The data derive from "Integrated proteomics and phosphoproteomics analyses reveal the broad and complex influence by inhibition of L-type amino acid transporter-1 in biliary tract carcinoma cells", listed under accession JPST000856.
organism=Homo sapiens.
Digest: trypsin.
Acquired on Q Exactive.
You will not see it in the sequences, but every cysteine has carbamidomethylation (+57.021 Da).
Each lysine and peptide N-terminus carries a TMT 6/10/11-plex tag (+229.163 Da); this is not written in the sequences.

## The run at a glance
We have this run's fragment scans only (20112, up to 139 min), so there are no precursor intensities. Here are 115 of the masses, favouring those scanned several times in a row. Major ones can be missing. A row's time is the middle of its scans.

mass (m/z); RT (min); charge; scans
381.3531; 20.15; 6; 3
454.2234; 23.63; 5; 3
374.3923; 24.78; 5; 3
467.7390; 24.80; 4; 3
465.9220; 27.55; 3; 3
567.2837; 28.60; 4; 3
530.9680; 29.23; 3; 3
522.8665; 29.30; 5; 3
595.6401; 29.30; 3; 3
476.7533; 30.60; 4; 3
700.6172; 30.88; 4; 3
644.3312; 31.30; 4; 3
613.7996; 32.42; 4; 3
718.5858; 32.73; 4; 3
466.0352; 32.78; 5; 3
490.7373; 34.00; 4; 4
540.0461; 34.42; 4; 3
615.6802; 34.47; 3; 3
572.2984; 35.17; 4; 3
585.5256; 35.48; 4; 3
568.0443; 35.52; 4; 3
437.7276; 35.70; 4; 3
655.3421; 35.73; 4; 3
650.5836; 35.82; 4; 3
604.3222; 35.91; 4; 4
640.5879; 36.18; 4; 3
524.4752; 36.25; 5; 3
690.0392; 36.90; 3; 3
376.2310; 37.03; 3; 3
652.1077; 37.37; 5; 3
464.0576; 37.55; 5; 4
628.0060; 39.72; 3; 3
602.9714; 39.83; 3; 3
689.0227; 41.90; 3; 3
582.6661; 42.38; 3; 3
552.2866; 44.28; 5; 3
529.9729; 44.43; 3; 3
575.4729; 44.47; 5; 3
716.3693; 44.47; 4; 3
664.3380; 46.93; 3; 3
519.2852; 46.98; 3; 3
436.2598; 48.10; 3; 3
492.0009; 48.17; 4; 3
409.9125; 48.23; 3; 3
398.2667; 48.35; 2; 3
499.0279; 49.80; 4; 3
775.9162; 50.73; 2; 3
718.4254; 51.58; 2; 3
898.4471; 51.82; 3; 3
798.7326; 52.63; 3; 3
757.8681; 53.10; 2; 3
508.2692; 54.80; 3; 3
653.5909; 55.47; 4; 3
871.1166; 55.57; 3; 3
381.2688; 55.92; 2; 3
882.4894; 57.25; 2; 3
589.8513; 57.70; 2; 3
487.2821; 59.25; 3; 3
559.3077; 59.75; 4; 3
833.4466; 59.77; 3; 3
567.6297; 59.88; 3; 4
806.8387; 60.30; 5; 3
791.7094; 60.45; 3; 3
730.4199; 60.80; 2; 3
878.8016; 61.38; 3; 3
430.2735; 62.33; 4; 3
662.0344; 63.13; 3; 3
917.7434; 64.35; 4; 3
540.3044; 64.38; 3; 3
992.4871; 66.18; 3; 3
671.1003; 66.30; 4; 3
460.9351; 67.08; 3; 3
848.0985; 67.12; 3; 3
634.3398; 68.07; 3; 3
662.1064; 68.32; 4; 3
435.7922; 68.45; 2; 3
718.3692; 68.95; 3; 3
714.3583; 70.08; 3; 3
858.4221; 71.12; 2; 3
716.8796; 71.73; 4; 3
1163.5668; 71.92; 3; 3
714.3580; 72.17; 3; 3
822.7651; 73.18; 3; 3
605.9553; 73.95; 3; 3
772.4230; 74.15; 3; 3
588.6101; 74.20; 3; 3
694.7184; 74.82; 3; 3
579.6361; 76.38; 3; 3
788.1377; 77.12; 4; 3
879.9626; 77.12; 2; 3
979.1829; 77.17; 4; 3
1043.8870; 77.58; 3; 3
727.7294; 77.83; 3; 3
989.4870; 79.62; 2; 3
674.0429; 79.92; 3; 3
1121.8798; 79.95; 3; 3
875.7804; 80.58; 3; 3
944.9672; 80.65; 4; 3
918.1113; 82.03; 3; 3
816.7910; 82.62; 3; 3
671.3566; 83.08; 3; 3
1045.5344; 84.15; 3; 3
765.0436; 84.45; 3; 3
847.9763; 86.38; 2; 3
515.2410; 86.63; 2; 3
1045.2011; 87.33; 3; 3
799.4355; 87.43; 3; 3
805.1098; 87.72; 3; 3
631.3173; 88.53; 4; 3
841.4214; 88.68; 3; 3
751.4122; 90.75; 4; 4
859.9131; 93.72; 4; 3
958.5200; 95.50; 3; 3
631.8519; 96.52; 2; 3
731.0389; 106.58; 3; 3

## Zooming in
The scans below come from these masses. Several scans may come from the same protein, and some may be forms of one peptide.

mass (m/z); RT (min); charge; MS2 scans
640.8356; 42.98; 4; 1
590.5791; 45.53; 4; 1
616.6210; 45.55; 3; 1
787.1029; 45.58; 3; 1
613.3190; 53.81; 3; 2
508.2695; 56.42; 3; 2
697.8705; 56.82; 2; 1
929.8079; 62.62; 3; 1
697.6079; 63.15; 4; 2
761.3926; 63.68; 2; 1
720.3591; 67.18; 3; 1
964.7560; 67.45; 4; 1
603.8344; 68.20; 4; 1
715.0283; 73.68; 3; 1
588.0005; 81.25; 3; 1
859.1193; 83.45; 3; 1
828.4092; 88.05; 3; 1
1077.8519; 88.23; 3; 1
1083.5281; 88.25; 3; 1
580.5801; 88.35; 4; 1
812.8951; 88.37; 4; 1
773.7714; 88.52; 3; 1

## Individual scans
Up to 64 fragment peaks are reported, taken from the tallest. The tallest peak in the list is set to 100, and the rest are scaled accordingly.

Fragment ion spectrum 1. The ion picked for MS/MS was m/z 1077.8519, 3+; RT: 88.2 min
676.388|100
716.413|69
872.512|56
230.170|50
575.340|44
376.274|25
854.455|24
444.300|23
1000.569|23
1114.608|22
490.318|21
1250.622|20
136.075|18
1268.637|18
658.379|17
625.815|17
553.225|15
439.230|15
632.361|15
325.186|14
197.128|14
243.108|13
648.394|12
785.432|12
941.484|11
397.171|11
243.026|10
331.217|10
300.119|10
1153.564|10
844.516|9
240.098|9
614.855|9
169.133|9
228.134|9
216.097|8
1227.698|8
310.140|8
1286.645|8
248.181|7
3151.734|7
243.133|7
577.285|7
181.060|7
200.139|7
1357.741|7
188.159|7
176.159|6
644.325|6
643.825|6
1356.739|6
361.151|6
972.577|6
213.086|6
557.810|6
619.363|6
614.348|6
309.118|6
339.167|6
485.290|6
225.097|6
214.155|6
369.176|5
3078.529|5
Putative IDs:
1) TLMTPVQNLEQS[Phospho]YMPPDSSSPENK: 35%
2) TLMTPVQNLEQSY[Phospho]MPPDSSSPENK: 35%
3) TLMTPVQNLEQSYMPPDSSS[Phospho]PENK: 25%
The fragments leave the site open.
Protein: Interleukin-1 receptor-associated kinase 4 (IRAK4, Q9NWZ3)
Assigned peaks for the first candidate:
136.075	imm Y
169.133	internal PV-CO
197.128	internal PV
200.139	internal VQ-CO
213.086	internal PD
228.134	internal VQ
230.170	whole tag
243.108	internal QN
243.133	internal LE
300.119	internal PDS
310.140	internal PPD
325.186	internal PVQ
331.217	b1
376.274	y1
397.171	internal PPDS
439.230	internal PVQN
444.300	b2
490.318	y2
575.340	b3
619.363	y3
643.825	y10^2
644.325	y10^2 isotope
648.394	a4
658.379	b4-H2O
676.388	b4
716.413	y4
785.432	y5-H2O
844.516	a6
872.512	b6
972.577	a7
1000.569	b7
1114.608	b8
1227.698	b9
1268.637	y10-H2O
1286.645	y10
1356.739	b10
1357.741	b10 isotope

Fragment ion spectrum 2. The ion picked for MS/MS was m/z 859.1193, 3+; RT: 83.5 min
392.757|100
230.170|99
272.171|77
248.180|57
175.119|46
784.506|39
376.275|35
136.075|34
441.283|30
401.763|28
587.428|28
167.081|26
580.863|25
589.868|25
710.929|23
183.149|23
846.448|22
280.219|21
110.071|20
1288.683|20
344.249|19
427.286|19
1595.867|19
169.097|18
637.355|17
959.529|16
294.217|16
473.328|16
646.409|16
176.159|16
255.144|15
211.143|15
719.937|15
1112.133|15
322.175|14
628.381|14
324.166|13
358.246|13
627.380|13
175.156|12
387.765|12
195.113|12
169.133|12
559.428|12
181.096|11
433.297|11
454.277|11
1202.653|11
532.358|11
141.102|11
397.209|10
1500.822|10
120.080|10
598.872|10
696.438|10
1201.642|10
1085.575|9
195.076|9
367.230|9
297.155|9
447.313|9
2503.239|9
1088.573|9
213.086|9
Putative IDs:
1) KQS[Phospho]PPLSLEIYQTLS[Phospho]PR: 55%
Protein: Stromal interaction molecule 2 (STIM2, Q9P246), if the peptide is right
Assigned peaks:
136.075	imm Y
175.119	y1
183.149	internal PL-CO
195.113	internal PP
211.143	internal PL
230.170	whole tag
255.144	y2-NH3
272.171	y2
294.217	b1^2
358.246	b2^2
392.757	b3-H3PO4^2
441.283	b4-H3PO4^2
454.277	y4-H3PO4
559.428	a1
587.428	b1
589.868	b7-H3PO4^2
637.355	internal PPLSLE
646.409	b8-H3PO4^2
710.929	b9-H3PO4^2
784.506	b3-H3PO4
846.448	y7-H3PO4
959.529	y8-H3PO4
1088.573	y9-H3PO4
1288.683	y11-H3PO4
1500.822	b9-H2O
1595.867	y14-H3PO4

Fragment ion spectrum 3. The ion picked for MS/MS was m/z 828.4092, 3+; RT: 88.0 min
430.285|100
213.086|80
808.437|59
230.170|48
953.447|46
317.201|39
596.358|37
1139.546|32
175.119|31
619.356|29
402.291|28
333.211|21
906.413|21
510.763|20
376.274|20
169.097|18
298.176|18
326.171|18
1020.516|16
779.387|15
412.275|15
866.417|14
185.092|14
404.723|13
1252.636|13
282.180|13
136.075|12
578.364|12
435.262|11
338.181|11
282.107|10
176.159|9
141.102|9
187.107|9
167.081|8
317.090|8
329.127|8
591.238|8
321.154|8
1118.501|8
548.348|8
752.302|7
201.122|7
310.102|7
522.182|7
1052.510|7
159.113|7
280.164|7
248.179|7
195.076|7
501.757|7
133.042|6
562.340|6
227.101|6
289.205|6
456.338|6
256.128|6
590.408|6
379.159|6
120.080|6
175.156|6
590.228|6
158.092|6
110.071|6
Putative IDs:
1) SLPS[Phospho]PDPDILSVSSCPALYR: 99%
Protein: Stromal interaction molecule 2 (STIM2, Q9P246)
Assigned peaks:
133.042	imm C(cam)
136.075	imm Y
141.102	internal PA-CO
158.092	y1-NH3
159.113	internal SV-CO
169.097	internal PA
175.119	y1
185.092	internal PD-CO
187.107	internal SV
201.122	internal LS
213.086	internal PD
230.170	whole tag
282.180	internal PAL
289.205	a1
317.201	b1
321.154	y2-NH3
326.171	internal PDI
329.127	internal CPA
338.181	y2
402.291	a2
412.275	b2-H2O
430.285	b2
596.358	b4-H3PO4
619.356	y5
779.387	y6
808.437	b6-H3PO4
866.417	y7
906.413	b6
953.447	y8
1020.516	b8-H3PO4
1052.510	y9
1118.501	b8
1139.546	y10
1252.636	y11

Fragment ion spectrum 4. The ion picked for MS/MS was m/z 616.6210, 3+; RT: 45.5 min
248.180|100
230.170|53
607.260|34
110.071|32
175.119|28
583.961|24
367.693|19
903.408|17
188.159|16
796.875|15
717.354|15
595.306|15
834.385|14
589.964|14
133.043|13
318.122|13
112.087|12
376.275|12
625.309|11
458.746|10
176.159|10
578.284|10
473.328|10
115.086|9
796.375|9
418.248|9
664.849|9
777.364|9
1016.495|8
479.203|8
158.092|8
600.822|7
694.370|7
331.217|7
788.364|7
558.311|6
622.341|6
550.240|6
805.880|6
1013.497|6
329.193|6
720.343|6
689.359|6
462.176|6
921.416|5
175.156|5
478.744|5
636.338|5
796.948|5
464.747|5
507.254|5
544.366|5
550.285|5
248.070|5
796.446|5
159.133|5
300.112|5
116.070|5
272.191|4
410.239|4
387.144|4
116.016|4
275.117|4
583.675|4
Putative IDs:
1) TSCRLS[Phospho]GGLGAGSCR: 99%
Protein: Keratin, type I cytoskeletal 17 (KRT17, Q04695) (or a close relative), a common contaminant
Assigned peaks:
112.087	imm R-NH3
133.043	imm C(cam)
158.092	y1-NH3
175.119	y1
230.170	whole tag
318.122	y2-NH3
331.217	b1
367.693	b4^2
418.248	b2
458.746	b6-H3PO4^2
462.176	y4-NH3
479.203	y4
550.240	y5
550.285	a3
578.284	b3
583.961	p-H3PO4^3
600.822	b10-H3PO4^2
607.260	y6
636.338	b11-H3PO4^2
664.849	b12-H3PO4^2
717.354	b4-NH3
720.343	y7
777.364	y8
834.385	y9
903.408	y10-H3PO4
1016.495	y11-H3PO4

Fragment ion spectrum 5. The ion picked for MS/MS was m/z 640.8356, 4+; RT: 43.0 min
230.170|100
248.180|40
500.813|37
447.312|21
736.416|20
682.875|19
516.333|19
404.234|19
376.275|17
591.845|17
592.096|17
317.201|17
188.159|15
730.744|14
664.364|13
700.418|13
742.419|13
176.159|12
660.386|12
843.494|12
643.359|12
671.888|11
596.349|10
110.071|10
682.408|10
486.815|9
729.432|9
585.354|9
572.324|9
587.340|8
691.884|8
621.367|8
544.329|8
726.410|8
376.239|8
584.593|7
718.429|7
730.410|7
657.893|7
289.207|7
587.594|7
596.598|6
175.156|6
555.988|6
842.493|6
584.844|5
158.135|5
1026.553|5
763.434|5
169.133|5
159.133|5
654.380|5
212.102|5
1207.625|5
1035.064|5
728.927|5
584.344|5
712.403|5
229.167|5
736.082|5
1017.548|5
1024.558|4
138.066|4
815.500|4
Putative IDs:
1) SSPAAKPGSTPS[Phospho]RPSS[Phospho]AK: 60%
2) SSPAAKPGST[Phospho]PSRPSS[Phospho]AK: 15%
3) SSPAAKPGSTPS[Phospho]RPS[Phospho]SAK: 5%
The fragments leave the site open.
Protein: Microtubule-associated protein RP/EB family member 2 (MAPRE2, Q15555)
Assigned peaks for the first candidate:
230.170	whole tag
289.207	a1
317.201	b1
376.239	a2
376.275	y1
404.234	b2
447.312	y2
500.813	b6^2
516.333	y3-H3PO4
544.329	a4
572.324	b4
621.367	b9^2
643.359	b5
671.888	b10^2
700.418	y5-H3PO4

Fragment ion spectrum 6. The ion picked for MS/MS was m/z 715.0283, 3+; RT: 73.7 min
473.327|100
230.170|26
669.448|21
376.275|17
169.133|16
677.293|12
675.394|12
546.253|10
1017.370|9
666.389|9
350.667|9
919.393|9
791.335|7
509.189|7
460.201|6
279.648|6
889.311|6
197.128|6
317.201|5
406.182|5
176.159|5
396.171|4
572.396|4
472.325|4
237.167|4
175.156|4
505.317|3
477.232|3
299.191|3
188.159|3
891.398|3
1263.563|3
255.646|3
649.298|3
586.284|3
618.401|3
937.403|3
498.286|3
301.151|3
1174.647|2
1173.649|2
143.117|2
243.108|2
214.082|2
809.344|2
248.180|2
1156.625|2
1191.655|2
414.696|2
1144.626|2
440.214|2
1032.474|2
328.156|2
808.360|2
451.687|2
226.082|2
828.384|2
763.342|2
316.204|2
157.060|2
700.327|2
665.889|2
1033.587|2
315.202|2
Putative IDs:
1) SCS[Phospho]MNQLSSGIPVPK: 99%
Protein: Stromal interaction molecule 2 (STIM2, Q9P246)
Assigned peaks:
169.133	internal PV-CO
197.128	internal PV
230.170	whole tag
237.167	y2^2
243.108	internal NQ
317.201	b1
376.275	y1
473.327	y2
477.232	b2
546.253	b3-H3PO4
572.396	y3
669.448	y4
677.293	b4-H3PO4
791.335	b5-H3PO4
889.311	b5
919.393	b6-H3PO4
1017.370	b6
1032.474	b7-H3PO4
1263.563	b10-H3PO4

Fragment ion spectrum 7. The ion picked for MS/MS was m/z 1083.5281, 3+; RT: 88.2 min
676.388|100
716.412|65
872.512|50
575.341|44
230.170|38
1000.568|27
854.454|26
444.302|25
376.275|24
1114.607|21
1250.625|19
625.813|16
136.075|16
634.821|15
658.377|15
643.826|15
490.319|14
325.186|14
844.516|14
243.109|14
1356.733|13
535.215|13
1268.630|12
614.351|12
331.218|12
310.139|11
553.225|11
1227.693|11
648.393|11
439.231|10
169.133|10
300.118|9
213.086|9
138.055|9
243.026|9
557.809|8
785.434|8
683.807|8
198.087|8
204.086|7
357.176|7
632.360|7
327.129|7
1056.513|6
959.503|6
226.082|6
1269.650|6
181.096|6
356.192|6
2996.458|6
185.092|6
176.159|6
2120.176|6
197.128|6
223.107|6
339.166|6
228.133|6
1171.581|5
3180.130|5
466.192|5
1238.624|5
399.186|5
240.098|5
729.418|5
Putative IDs:
1) TLMTPVQNLEQSYM[Oxidation]PPDSSS[Phospho]PENK at M+1: 90%
Protein: Interleukin-1 receptor-associated kinase 4 (IRAK4, Q9NWZ3)
Assigned peaks:
136.075	imm Y
169.133	internal PV-CO
185.092	internal PD-CO
197.128	internal PV
213.086	internal PD
228.133	internal VQ
230.170	whole tag
243.109	internal QN
300.118	internal PDS
310.139	internal PPD
325.186	internal PVQ
331.218	b1
339.166	internal NLE-H2O
356.192	internal QNL
357.176	internal NLE
376.275	y1
439.231	internal PVQN
444.302	b2
490.319	y2
575.341	b3
634.821	y10-H3PO4^2
648.393	a4
658.377	b4-H2O
676.388	b4
683.807	y10^2
716.412	y4
785.434	y5-H3PO4
844.516	a6
872.512	b6
959.503	y7-H3PO4
1000.568	b7
1114.607	b8
1171.581	y9-H3PO4
1227.693	b9
1268.630	y10-H3PO4
1356.733	b10

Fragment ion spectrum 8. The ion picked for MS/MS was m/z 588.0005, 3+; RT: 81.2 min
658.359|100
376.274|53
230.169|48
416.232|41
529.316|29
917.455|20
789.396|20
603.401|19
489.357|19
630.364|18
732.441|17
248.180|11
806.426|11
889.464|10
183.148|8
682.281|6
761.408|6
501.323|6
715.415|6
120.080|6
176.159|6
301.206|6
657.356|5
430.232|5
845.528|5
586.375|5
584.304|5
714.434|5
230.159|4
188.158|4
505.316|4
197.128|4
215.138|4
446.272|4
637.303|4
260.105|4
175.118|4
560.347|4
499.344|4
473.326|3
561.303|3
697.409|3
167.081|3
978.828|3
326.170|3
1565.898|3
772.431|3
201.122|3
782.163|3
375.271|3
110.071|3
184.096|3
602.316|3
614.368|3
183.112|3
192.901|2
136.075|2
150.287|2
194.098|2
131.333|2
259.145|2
Putative IDs:
1) ADLEMQIENLK: 99%
Protein: Keratin, type I cytoskeletal 17 (KRT17, Q04695) (or a close relative), a common contaminant
Assigned peaks:
230.169	whole tag
260.105	internal MQ
301.206	b1
376.274	y1
416.232	b2
489.357	y2
501.323	a3
529.316	b3
586.375	y3-NH3
603.401	y3
630.364	a4
658.359	b4
714.434	y4-H2O
715.415	y4-NH3
732.441	y4
761.408	a5
789.396	b5
845.528	y5
889.464	a6
917.455	b6

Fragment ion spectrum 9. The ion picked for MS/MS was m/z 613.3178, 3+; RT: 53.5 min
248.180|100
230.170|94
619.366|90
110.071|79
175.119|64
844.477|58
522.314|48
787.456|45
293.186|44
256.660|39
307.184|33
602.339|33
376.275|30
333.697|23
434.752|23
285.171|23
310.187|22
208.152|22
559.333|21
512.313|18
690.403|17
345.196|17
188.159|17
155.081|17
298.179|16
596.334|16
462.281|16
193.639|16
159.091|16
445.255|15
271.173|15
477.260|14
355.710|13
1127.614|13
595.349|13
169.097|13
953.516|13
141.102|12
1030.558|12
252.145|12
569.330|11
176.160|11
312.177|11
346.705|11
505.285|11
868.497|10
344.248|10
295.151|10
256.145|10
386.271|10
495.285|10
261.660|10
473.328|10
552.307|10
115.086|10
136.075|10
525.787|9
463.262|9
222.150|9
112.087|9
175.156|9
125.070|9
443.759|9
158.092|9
Putative IDs:
1) RGS[Phospho]TPWGPAPPLHR: 95%
Protein: GTP-binding protein RAD (RRAD, P55042)
Assigned peaks:
110.071	imm H
112.087	imm R-NH3
141.102	internal PA-CO
155.081	internal GP
158.092	y1-NH3
159.091	imm W
169.097	internal PA
175.119	y1
193.639	b1^2
222.150	b2^2
230.170	whole tag
256.660	b3-H3PO4^2
261.660	y4^2
295.151	y2-NH3
307.184	b4-H3PO4^2
310.187	y5^2
312.177	y2
355.710	b5-H3PO4^2
386.271	b1
445.255	internal PPLH
477.260	b7-H3PO4^2
505.285	y4-NH3
512.313	b3-H3PO4
522.314	y4
525.787	b8-H3PO4^2
602.339	y5-NH3
619.366	y5
690.403	y6
787.456	y7
844.477	y8
953.516	b7-H3PO4
1030.558	y9
1127.614	y10

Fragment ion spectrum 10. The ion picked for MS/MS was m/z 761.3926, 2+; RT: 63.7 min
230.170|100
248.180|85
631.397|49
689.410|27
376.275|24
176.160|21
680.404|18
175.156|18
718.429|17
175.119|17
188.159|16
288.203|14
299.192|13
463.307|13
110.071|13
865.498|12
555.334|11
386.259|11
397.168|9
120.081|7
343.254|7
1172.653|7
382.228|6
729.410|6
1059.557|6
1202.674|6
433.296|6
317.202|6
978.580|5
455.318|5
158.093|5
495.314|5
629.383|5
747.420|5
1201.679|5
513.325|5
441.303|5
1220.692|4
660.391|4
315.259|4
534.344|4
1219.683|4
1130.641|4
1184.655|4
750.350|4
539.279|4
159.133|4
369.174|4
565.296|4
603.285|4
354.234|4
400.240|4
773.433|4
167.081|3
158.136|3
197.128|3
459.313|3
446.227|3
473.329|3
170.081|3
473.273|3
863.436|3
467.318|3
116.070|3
Putative IDs:
1) S[Phospho]M[Oxidation]IFSPASK: 99%
Protein: Stromal interaction molecule 2 (STIM2, Q9P246)
Assigned peaks:
120.081	imm F
230.170	whole tag
369.174	a1
376.275	y1
397.168	b1
446.227	b2-H3PO4
463.307	y2
534.344	y3
631.397	y4
718.429	y5
865.498	y6
978.580	y7

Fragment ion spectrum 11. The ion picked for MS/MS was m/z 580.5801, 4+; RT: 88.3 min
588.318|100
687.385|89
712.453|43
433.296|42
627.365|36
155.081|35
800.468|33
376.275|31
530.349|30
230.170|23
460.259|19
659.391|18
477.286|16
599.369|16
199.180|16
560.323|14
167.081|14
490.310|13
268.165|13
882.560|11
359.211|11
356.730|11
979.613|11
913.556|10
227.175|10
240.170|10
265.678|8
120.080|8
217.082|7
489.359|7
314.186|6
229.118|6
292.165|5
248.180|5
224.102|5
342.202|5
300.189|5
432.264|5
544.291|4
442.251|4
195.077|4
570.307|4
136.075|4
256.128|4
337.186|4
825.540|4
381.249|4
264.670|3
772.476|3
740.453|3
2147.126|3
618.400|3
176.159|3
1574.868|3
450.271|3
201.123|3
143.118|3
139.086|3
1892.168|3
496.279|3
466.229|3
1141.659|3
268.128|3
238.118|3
Putative IDs:
1) ETQVILLDTPGIIS[Phospho]PGK: 99%
Protein: GTPase Era, mitochondrial (ERAL1, O75616)
Assigned peaks:
155.081	internal PG
199.180	internal IL-CO
201.123	internal LD-CO
217.082	internal DT
227.175	internal IL
229.118	internal LD
230.170	whole tag
238.118	internal TPG-H2O
256.128	internal TPG
265.678	y3^2
268.165	internal PGI
300.189	y4-H3PO4^2
342.202	internal LLD
356.730	y5-H3PO4^2
359.211	b1
376.275	y1
381.249	internal PGII
432.264	a2
433.296	y2
442.251	b2-H2O
460.259	b2
490.310	y8-H3PO4^2
530.349	y3
560.323	a3
570.307	b3-H2O
588.318	b3
599.369	y4-H3PO4
659.391	a4
687.385	b4
712.453	y5-H3PO4
772.476	a5
800.468	b5
825.540	y6-H3PO4
882.560	y7-H3PO4
913.556	b6
979.613	y8-H3PO4
1141.659	b8

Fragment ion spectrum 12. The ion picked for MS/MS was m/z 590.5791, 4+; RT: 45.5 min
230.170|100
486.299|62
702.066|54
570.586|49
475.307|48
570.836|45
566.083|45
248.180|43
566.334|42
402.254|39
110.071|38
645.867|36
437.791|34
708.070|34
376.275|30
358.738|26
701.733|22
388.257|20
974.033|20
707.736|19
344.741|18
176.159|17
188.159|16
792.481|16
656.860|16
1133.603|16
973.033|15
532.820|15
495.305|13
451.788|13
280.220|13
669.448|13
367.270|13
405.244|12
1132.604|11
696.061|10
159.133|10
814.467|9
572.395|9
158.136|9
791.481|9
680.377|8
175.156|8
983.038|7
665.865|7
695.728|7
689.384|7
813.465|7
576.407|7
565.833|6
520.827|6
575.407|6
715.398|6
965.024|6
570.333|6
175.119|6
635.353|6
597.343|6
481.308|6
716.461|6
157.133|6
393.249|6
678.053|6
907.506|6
Putative IDs:
1) KESVS[Phospho]PEDSEKK: 98%
Protein: Replication factor C subunit 1 (RFC1, P35251)
Assigned peaks:
230.170	whole tag
358.738	b2^2
367.270	y2^2
376.275	y1
393.249	b3-H2O^2
402.254	b3^2
451.788	b4^2
475.307	y4^2
486.299	b5-H3PO4^2
532.820	y5^2
566.083	p-H3PO4^4
566.334	p-H3PO4^4 isotope
597.343	y6^2
645.867	y7^2
656.860	b8-H3PO4^2
680.377	y8-H3PO4^2

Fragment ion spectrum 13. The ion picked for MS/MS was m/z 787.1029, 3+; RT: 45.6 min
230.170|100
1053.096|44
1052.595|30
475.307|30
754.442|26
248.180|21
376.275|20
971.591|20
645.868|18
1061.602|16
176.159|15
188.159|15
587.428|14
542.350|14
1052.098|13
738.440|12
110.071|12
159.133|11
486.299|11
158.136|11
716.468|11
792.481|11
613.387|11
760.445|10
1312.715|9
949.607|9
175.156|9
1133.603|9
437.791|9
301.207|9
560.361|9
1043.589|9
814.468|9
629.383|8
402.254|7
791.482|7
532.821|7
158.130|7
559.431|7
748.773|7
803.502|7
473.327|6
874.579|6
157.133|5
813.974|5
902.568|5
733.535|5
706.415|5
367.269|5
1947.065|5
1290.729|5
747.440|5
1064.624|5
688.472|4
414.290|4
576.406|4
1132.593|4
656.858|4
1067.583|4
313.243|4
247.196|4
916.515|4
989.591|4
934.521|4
The same neutral mass as scan 12, at another charge and at about the same time. Shared peaks include that scan's b3^2, y1, y2^2, y4^2, y5^2 and y7^2.
Putative IDs:
1) KESVS[Phospho]PEDSEKK: 99%
Protein: Replication factor C subunit 1 (RFC1, P35251)
Assigned peaks:
230.170	whole tag
367.269	y2^2
376.275	y1
402.254	b3^2
475.307	y4^2
486.299	b5-H3PO4^2
532.821	y5^2
559.431	a1
587.428	b1
645.868	y7^2
656.858	b8-H3PO4^2
688.472	a2
716.468	b2
733.535	y2
754.442	p-H3PO4^3
803.502	b3
874.579	a4
902.568	b4
949.607	y4
971.591	b5-H3PO4
1290.729	y7
1312.715	b8-H3PO4

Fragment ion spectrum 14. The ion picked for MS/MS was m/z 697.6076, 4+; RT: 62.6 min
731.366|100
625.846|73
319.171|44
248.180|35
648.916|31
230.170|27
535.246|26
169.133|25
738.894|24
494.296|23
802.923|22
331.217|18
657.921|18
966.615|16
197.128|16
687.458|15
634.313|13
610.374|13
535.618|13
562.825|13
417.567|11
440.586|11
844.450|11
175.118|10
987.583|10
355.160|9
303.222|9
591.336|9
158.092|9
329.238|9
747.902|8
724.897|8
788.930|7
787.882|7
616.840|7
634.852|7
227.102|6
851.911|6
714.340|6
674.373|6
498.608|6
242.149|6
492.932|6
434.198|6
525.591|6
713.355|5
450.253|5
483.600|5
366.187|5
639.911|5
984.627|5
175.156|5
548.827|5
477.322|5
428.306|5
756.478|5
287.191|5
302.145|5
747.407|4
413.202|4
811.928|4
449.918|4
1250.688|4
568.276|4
Putative IDs:
1) ARVVNTDHGS[Phospho]PEQLQIPVTDSGR at M+2: 70%
2) ARVVNT[Phospho]DHGSPEQLQIPVTDSGR at M+2: 15%
The fragments leave the site open.
Protein: Splicing regulator SDE2 (SDE2, Q6IQ49)
Assigned peaks for the first candidate:
158.092	y1-NH3
175.118	y1
230.170	whole tag
302.145	y3-NH3
319.171	y3
355.160	internal PEQ
366.187	y7^2
413.202	internal PVTD
434.198	y4
535.246	y5
634.313	y6
713.355	y7-H2O
714.340	y7-NH3
731.366	y7
844.450	y8

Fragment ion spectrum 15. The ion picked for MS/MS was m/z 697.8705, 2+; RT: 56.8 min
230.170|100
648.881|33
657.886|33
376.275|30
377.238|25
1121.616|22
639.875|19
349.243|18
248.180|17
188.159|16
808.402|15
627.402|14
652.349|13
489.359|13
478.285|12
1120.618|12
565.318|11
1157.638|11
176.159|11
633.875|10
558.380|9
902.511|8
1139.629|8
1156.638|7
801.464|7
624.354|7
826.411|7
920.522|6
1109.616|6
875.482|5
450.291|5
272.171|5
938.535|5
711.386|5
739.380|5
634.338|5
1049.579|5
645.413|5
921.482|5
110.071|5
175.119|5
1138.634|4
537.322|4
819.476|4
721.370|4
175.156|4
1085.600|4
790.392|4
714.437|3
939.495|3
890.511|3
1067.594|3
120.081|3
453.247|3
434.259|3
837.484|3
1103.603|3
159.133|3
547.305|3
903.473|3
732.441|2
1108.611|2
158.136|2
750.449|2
Putative IDs:
1) FTSSSS[Phospho]IK: 99%
Protein: Keratin, type I cytoskeletal 17 (KRT17, Q04695) (or a close relative), a common contaminant
Assigned peaks:
120.081	imm F
230.170	whole tag
349.243	a1
376.275	y1
377.238	b1
450.291	a2
478.285	b2
489.359	y2
537.322	a3
547.305	b3-H2O
558.380	y3-H3PO4
565.318	b3
624.354	a4
634.338	b4-H2O
645.413	y4-H3PO4
648.881	p-H3PO4^2
652.349	b4
711.386	a5
721.370	b5-H2O
732.441	y5-H3PO4
739.380	b5
808.402	b6-H3PO4
819.476	y6-H3PO4
920.522	y7-H3PO4
921.482	b7-H3PO4

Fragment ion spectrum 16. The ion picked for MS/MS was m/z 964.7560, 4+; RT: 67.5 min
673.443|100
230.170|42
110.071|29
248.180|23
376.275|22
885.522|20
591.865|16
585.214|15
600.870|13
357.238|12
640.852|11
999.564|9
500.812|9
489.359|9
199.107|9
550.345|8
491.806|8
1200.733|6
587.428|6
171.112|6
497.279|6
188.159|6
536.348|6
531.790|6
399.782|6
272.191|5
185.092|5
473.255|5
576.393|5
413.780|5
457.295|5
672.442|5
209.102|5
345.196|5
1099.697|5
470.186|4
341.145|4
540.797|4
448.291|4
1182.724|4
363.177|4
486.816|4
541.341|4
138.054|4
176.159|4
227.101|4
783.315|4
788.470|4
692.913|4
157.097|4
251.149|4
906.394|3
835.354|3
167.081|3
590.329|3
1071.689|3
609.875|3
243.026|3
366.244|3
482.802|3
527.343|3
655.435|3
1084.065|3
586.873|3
Putative IDs:
1) KGS[Phospho]LSSVTPSPTPENEDLHAATVNPDPSLK: 95%
Protein: Isoform 2 of Amyloid beta precursor protein binding family B member 2 (APBB2, Q92870-2)
Assigned peaks:
110.071	imm H
157.097	internal PS-CO
167.081	internal PS-H2O
171.112	internal TP-CO
185.092	internal PS
199.107	internal TP
209.102	internal HA
227.101	internal PE
230.170	whole tag
251.149	internal LH
341.145	internal PEN
357.238	b3-H3PO4^2
376.275	y1
413.780	b4-H3PO4^2
457.295	b5-H3PO4^2
470.186	internal PENE
489.359	y2
497.279	b5-H2O^2
500.812	b6-H3PO4^2
540.797	b6-H2O^2
550.345	b7-H3PO4^2
576.393	y3
585.214	internal PENED
587.428	b1
590.329	b7-H2O^2
600.870	b8-H3PO4^2
640.852	b8-H2O^2
655.435	y4-H2O
673.443	y4
692.913	b10-H3PO4^2
788.470	y5
885.522	y6
999.564	y7
1084.065	b17-H3PO4^2
1200.733	b8-H3PO4

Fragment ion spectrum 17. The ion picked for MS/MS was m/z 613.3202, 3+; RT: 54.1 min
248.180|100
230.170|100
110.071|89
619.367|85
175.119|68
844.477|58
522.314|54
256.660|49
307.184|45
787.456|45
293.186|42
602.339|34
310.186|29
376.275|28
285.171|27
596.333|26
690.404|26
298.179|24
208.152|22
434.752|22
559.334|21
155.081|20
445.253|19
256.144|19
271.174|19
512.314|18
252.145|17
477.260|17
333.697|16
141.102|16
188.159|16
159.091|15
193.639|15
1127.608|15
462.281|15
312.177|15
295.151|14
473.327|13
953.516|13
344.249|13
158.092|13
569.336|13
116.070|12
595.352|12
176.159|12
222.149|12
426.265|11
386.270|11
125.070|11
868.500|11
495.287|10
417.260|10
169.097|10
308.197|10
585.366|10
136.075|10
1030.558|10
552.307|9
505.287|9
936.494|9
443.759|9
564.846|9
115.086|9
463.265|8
Same precursor as scan 9. The peaks in common include that scan's y4, y5, y5^2, y6, y7, y8, y9 and y10.
Putative IDs:
1) RGS[Phospho]TPWGPAPPLHR: 95%
2) RGST[Phospho]PWGPAPPLHR: 5%
The fragments leave the site open.
Protein: GTP-binding protein RAD (RRAD, P55042)
Assigned peaks for the first candidate:
110.071	imm H
141.102	internal PA-CO
155.081	internal GP
158.092	y1-NH3
159.091	imm W
169.097	internal PA
175.119	y1
193.639	b1^2
222.149	b2^2
230.170	whole tag
256.660	b3-H3PO4^2
295.151	y2-NH3
307.184	b4-H3PO4^2
308.197	internal PPL
310.186	y5^2
312.177	y2
386.270	b1
426.265	b2-NH3
445.253	internal PPLH
477.260	b7-H3PO4^2
505.287	y4-NH3
512.314	b3-H3PO4
522.314	y4
602.339	y5-NH3
619.367	y5
690.404	y6
787.456	y7
844.477	y8
953.516	b7-H3PO4
1030.558	y9
1127.608	y10

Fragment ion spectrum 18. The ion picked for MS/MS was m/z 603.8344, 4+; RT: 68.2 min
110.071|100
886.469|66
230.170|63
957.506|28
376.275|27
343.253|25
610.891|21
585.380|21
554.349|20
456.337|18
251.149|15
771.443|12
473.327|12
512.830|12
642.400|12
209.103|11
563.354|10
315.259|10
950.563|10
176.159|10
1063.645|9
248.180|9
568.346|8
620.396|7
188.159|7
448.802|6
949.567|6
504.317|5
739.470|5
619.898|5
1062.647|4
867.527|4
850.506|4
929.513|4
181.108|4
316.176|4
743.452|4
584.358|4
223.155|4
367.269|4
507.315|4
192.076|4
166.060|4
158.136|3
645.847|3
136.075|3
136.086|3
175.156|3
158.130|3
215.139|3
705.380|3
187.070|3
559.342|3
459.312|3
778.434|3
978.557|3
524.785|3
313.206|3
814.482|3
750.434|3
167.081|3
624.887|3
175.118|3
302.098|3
Putative IDs:
1) LLEGEDAHLT[Phospho]QYKK: 99%
Protein: Keratin, type I cytoskeletal 17 (KRT17, Q04695) (or a close relative), a common contaminant
Assigned peaks:
110.071	imm H
136.075	imm Y
181.108	internal AH-CO
187.070	internal EG
209.103	internal AH
223.155	internal HL-CO
230.170	whole tag
251.149	internal HL
302.098	internal GED
315.259	a1
343.253	b1
367.269	y2^2
376.275	y1
448.802	y3^2
456.337	b2
504.317	y4-NH3^2
512.830	y4^2
554.349	y5-H3PO4^2
585.380	b3
610.891	y6-H3PO4^2
642.400	b4
645.847	b10-H3PO4^2
743.452	a5
771.443	b5
886.469	b6
929.513	a7
957.506	b7

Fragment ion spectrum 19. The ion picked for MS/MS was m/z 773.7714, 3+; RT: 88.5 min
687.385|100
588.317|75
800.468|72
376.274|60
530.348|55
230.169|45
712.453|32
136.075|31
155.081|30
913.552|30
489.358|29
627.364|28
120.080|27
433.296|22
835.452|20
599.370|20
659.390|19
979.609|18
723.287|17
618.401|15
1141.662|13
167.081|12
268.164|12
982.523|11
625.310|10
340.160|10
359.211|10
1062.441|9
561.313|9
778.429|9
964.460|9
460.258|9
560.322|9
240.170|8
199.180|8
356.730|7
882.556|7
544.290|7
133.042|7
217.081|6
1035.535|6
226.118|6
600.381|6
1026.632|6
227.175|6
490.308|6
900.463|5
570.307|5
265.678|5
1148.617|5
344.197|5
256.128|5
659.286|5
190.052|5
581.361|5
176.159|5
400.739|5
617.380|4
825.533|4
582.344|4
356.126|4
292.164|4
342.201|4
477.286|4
The same neutral mass as scan 11, at another charge and at about the same time. Recurring here: that scan's b4, b5, b6, b8, y1, y2, y3 and y3^2.
Putative IDs:
1) ETQVILLDTPGIIS[Phospho]PGK: 99%
Protein: GTPase Era, mitochondrial (ERAL1, O75616)
Assigned peaks:
155.081	internal PG
199.180	internal IL-CO
217.081	internal DT
227.175	internal IL
230.169	whole tag
256.128	internal TPG
265.678	y3^2
268.164	internal PGI
342.201	internal LLD
356.730	y5-H3PO4^2
359.211	b1
376.274	y1
433.296	y2
460.258	b2
490.308	y8-H3PO4^2
530.348	y3
560.322	a3
570.307	b3-H2O
588.317	b3
599.370	y4-H3PO4
659.390	a4
687.385	b4
712.453	y5-H3PO4
800.468	b5
825.533	y6-H3PO4
882.556	y7-H3PO4
913.552	b6
979.609	y8-H3PO4
1026.632	b7
1141.662	b8

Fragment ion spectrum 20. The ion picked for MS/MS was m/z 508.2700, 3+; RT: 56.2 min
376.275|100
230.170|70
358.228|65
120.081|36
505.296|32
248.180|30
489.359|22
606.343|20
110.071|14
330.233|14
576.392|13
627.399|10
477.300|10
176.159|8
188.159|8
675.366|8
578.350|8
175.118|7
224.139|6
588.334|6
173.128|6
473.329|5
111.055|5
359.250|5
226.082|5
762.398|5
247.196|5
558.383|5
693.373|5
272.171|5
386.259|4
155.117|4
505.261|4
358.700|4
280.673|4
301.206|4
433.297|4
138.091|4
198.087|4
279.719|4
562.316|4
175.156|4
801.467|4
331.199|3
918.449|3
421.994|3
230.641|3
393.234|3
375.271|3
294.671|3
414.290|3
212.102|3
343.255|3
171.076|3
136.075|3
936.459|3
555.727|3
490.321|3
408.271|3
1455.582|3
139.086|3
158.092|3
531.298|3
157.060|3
Relative to scan 15, this peptide measures about 128.06 Da heavier. Recurring here: that scan's y1 and y2. Moved by the same mass: scan 15's b1 to 505.296 (b2 here), b2 to 606.343 (b3 here), b3 to 693.373 (b4 here).
Putative IDs:
1) QFTSS[Phospho]SSIK: 55%
2) QFTSSS[Phospho]SIK: 35%
The fragments leave the site open.
Protein: Keratin, type I cytoskeletal 17 (KRT17, Q04695) (or a close relative), a common contaminant
Assigned peaks for the first candidate:
120.081	imm F
230.170	whole tag
330.233	a1
358.228	b1
359.250	y1-NH3
376.275	y1
477.300	a2
489.359	y2
505.296	b2
558.383	y3-H2O
576.392	y3
578.350	a3
588.334	b3-H2O
606.343	b3
675.366	b4-H2O
693.373	b4
762.398	b5-H3PO4
936.459	b7-H3PO4

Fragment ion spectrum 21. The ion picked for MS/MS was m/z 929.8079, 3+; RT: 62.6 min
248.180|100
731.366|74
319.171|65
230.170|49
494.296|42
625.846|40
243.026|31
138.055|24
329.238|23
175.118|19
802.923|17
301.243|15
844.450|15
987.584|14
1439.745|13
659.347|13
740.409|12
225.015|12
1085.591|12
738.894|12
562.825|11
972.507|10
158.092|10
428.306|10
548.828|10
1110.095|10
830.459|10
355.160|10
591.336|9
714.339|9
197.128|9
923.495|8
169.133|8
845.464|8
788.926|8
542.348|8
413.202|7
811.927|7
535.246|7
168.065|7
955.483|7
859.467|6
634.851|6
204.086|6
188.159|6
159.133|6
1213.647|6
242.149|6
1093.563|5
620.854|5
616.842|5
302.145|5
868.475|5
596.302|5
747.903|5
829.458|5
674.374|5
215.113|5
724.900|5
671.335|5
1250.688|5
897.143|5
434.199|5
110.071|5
Putative IDs:
1) ARVVNTDHGS[Phospho]PEQLQIPVTDSGR at M+2: 60%
2) ARVVNT[Phospho]DHGSPEQLQIPVTDSGR at M+2: 30%
The fragments leave the site open.
Protein: Splicing regulator SDE2 (SDE2, Q6IQ49)
Assigned peaks for the first candidate:
110.071	imm H
158.092	y1-NH3
175.118	y1
215.113	y2-NH3
230.170	whole tag
302.145	y3-NH3
319.171	y3
355.160	internal PEQ
413.202	internal PVTD
434.199	y4
535.246	y5
596.302	internal PEQLQ
714.339	y7-NH3
731.366	y7
844.450	y8
955.483	y9-NH3
972.507	y9
1085.591	y10
1213.647	y11
1439.745	y13

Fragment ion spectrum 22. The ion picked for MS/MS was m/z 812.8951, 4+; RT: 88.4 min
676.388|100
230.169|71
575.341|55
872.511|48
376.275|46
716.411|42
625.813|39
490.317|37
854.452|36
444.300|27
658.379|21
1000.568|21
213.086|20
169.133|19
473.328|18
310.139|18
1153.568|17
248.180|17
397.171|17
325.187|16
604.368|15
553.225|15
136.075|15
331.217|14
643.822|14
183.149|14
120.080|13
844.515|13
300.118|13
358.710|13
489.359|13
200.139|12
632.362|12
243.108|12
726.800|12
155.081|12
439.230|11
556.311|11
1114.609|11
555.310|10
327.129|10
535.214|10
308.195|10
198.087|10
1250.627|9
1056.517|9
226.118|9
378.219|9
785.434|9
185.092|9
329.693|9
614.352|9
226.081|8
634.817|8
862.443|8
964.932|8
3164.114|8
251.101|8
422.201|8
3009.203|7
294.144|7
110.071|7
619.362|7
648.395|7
Putative IDs:
1) TLMTPVQNLEQSYM[Oxidation]PPDSSS[Phospho]PENK at M+1: 65%
2) TLMTPVQNLEQSY[Phospho]M[Oxidation]PPDSSSPENK at M+1: 15%
3) TLMTPVQNLEQS[Phospho]YM[Oxidation]PPDSSSPENK at M+1: 15%
The fragments leave the site open.
Protein: Interleukin-1 receptor-associated kinase 4 (IRAK4, Q9NWZ3)
Assigned peaks for the first candidate:
136.075	imm Y
185.092	internal PD-CO
213.086	internal PD
230.169	whole tag
243.108	internal QN
251.101	internal SY
300.118	internal PDS
310.139	internal PPD
325.187	internal PVQ
331.217	b1
358.710	y4^2
376.275	y1
397.171	internal PPDS
439.230	internal PVQN
444.300	b2
490.317	y2
575.341	b3
619.362	y3
634.817	y10-H3PO4^2
648.395	a4
658.379	b4-H2O
676.388	b4
716.411	y4
785.434	y5-H3PO4
844.515	a6
872.511	b6
1000.568	b7
1114.609	b8

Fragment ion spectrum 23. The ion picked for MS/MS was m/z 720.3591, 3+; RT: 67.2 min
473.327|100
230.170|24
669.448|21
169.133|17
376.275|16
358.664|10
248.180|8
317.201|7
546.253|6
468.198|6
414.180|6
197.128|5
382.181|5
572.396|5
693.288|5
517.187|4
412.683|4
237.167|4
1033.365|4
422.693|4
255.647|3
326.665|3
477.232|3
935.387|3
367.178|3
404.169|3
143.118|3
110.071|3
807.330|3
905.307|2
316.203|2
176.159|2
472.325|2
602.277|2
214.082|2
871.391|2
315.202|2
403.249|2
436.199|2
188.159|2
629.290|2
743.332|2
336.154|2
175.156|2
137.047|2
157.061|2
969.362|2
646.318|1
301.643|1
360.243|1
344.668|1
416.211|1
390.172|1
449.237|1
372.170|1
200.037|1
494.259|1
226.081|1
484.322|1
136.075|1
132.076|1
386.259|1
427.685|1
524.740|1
Relative to scan 6, the neutral mass is about 15.99 Da heavier. Recurring here: that scan's b1, b2, y1, y2, y2^2, y3 and y4. Shifted by that mass: scan 6's b5 to 905.307, b6 to 1033.365.
Putative IDs:
1) SCS[Phospho]M[Oxidation]NQLSSGIPVPK: 99%
Protein: Stromal interaction molecule 2 (STIM2, Q9P246)
Assigned peaks:
169.133	internal PV-CO
197.128	internal PV
230.170	whole tag
237.167	y2^2
317.201	b1
376.275	y1
416.211	internal QLSS
449.237	a2
473.327	y2
477.232	b2
546.253	b3-H3PO4
572.396	y3
669.448	y4
693.288	b4-H3PO4
807.330	b5-H3PO4
905.307	b5
935.387	b6-H3PO4
969.362	b6-CH4SO
1033.365	b6

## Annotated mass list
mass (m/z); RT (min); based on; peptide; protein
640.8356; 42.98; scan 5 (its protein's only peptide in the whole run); SSPAAKPGSTPS[Phospho]RPSS[Phospho]AK (site uncertain); MAPRE2 (rests on one peptide)
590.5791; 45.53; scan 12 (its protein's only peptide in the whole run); KESVS[Phospho]PEDSEKK; RFC1 (rests on one peptide)
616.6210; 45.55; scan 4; TSCRLS[Phospho]GGLGAGSCR; KRT17 (or a close relative), a contaminant
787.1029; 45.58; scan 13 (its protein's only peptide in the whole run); KESVS[Phospho]PEDSEKK; RFC1 (rests on one peptide)
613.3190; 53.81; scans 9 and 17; RGS[Phospho]TPWGPAPPLHR; RRAD
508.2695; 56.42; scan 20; QFTSS[Phospho]SSIK (site uncertain); KRT17 (or a close relative), a contaminant
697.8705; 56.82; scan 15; FTSSSS[Phospho]IK; KRT17 (or a close relative), a contaminant
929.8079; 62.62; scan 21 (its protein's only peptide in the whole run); ARVVNTDHGS[Phospho]PEQLQIPVTDSGR at M+2 (site uncertain); SDE2 (rests on one peptide)
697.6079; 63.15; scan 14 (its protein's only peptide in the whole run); ARVVNTDHGS[Phospho]PEQLQIPVTDSGR at M+2 (site uncertain); SDE2 (rests on one peptide)
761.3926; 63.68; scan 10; S[Phospho]M[Oxidation]IFSPASK; STIM2
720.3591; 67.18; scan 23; SCS[Phospho]M[Oxidation]NQLSSGIPVPK; STIM2
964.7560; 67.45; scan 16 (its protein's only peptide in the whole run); KGS[Phospho]LSSVTPSPTPENEDLHAATVNPDPSLK; APBB2 (rests on one peptide)
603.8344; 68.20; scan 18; LLEGEDAHLT[Phospho]QYKK; KRT17 (or a close relative), a contaminant
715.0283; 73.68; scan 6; SCS[Phospho]MNQLSSGIPVPK; STIM2
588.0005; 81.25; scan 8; ADLEMQIENLK; KRT17 (or a close relative), a contaminant
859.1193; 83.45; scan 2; KQS[Phospho]PPLSLEIYQTLS[Phospho]PR (uncertain); STIM2, if the peptide is right
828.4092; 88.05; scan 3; SLPS[Phospho]PDPDILSVSSCPALYR; STIM2
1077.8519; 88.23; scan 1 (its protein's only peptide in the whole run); TLMTPVQNLEQS[Phospho]YMPPDSSSPENK (site uncertain); IRAK4 (rests on one peptide)
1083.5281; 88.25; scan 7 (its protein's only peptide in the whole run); TLMTPVQNLEQSYM[Oxidation]PPDSSS[Phospho]PENK at M+1; IRAK4 (rests on one peptide)
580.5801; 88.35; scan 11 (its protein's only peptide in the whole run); ETQVILLDTPGIIS[Phospho]PGK; ERAL1 (rests on one peptide)
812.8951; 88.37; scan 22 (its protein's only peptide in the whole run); TLMTPVQNLEQSYM[Oxidation]PPDSSS[Phospho]PENK at M+1 (site uncertain); IRAK4 (rests on one peptide)
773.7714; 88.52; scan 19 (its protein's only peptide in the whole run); ETQVILLDTPGIIS[Phospho]PGK; ERAL1 (rests on one peptide)

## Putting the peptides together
- Scans 3, 6, 10 and 23: 3 peptides of Stromal interaction molecule 2 (STIM2, Q9P246). These scans cover residues 553-572, 661-669 and 678-692 of its 746 residues. Scan 2 may belong here too.
- Scans 4, 8, 15, 18 and 20: 5 peptides of Keratin, type I cytoskeletal 17 (KRT17, Q04695), a common contaminant. These scans cover residues 7-15, 27-41, 202-212 and 387-400 of its 432 residues.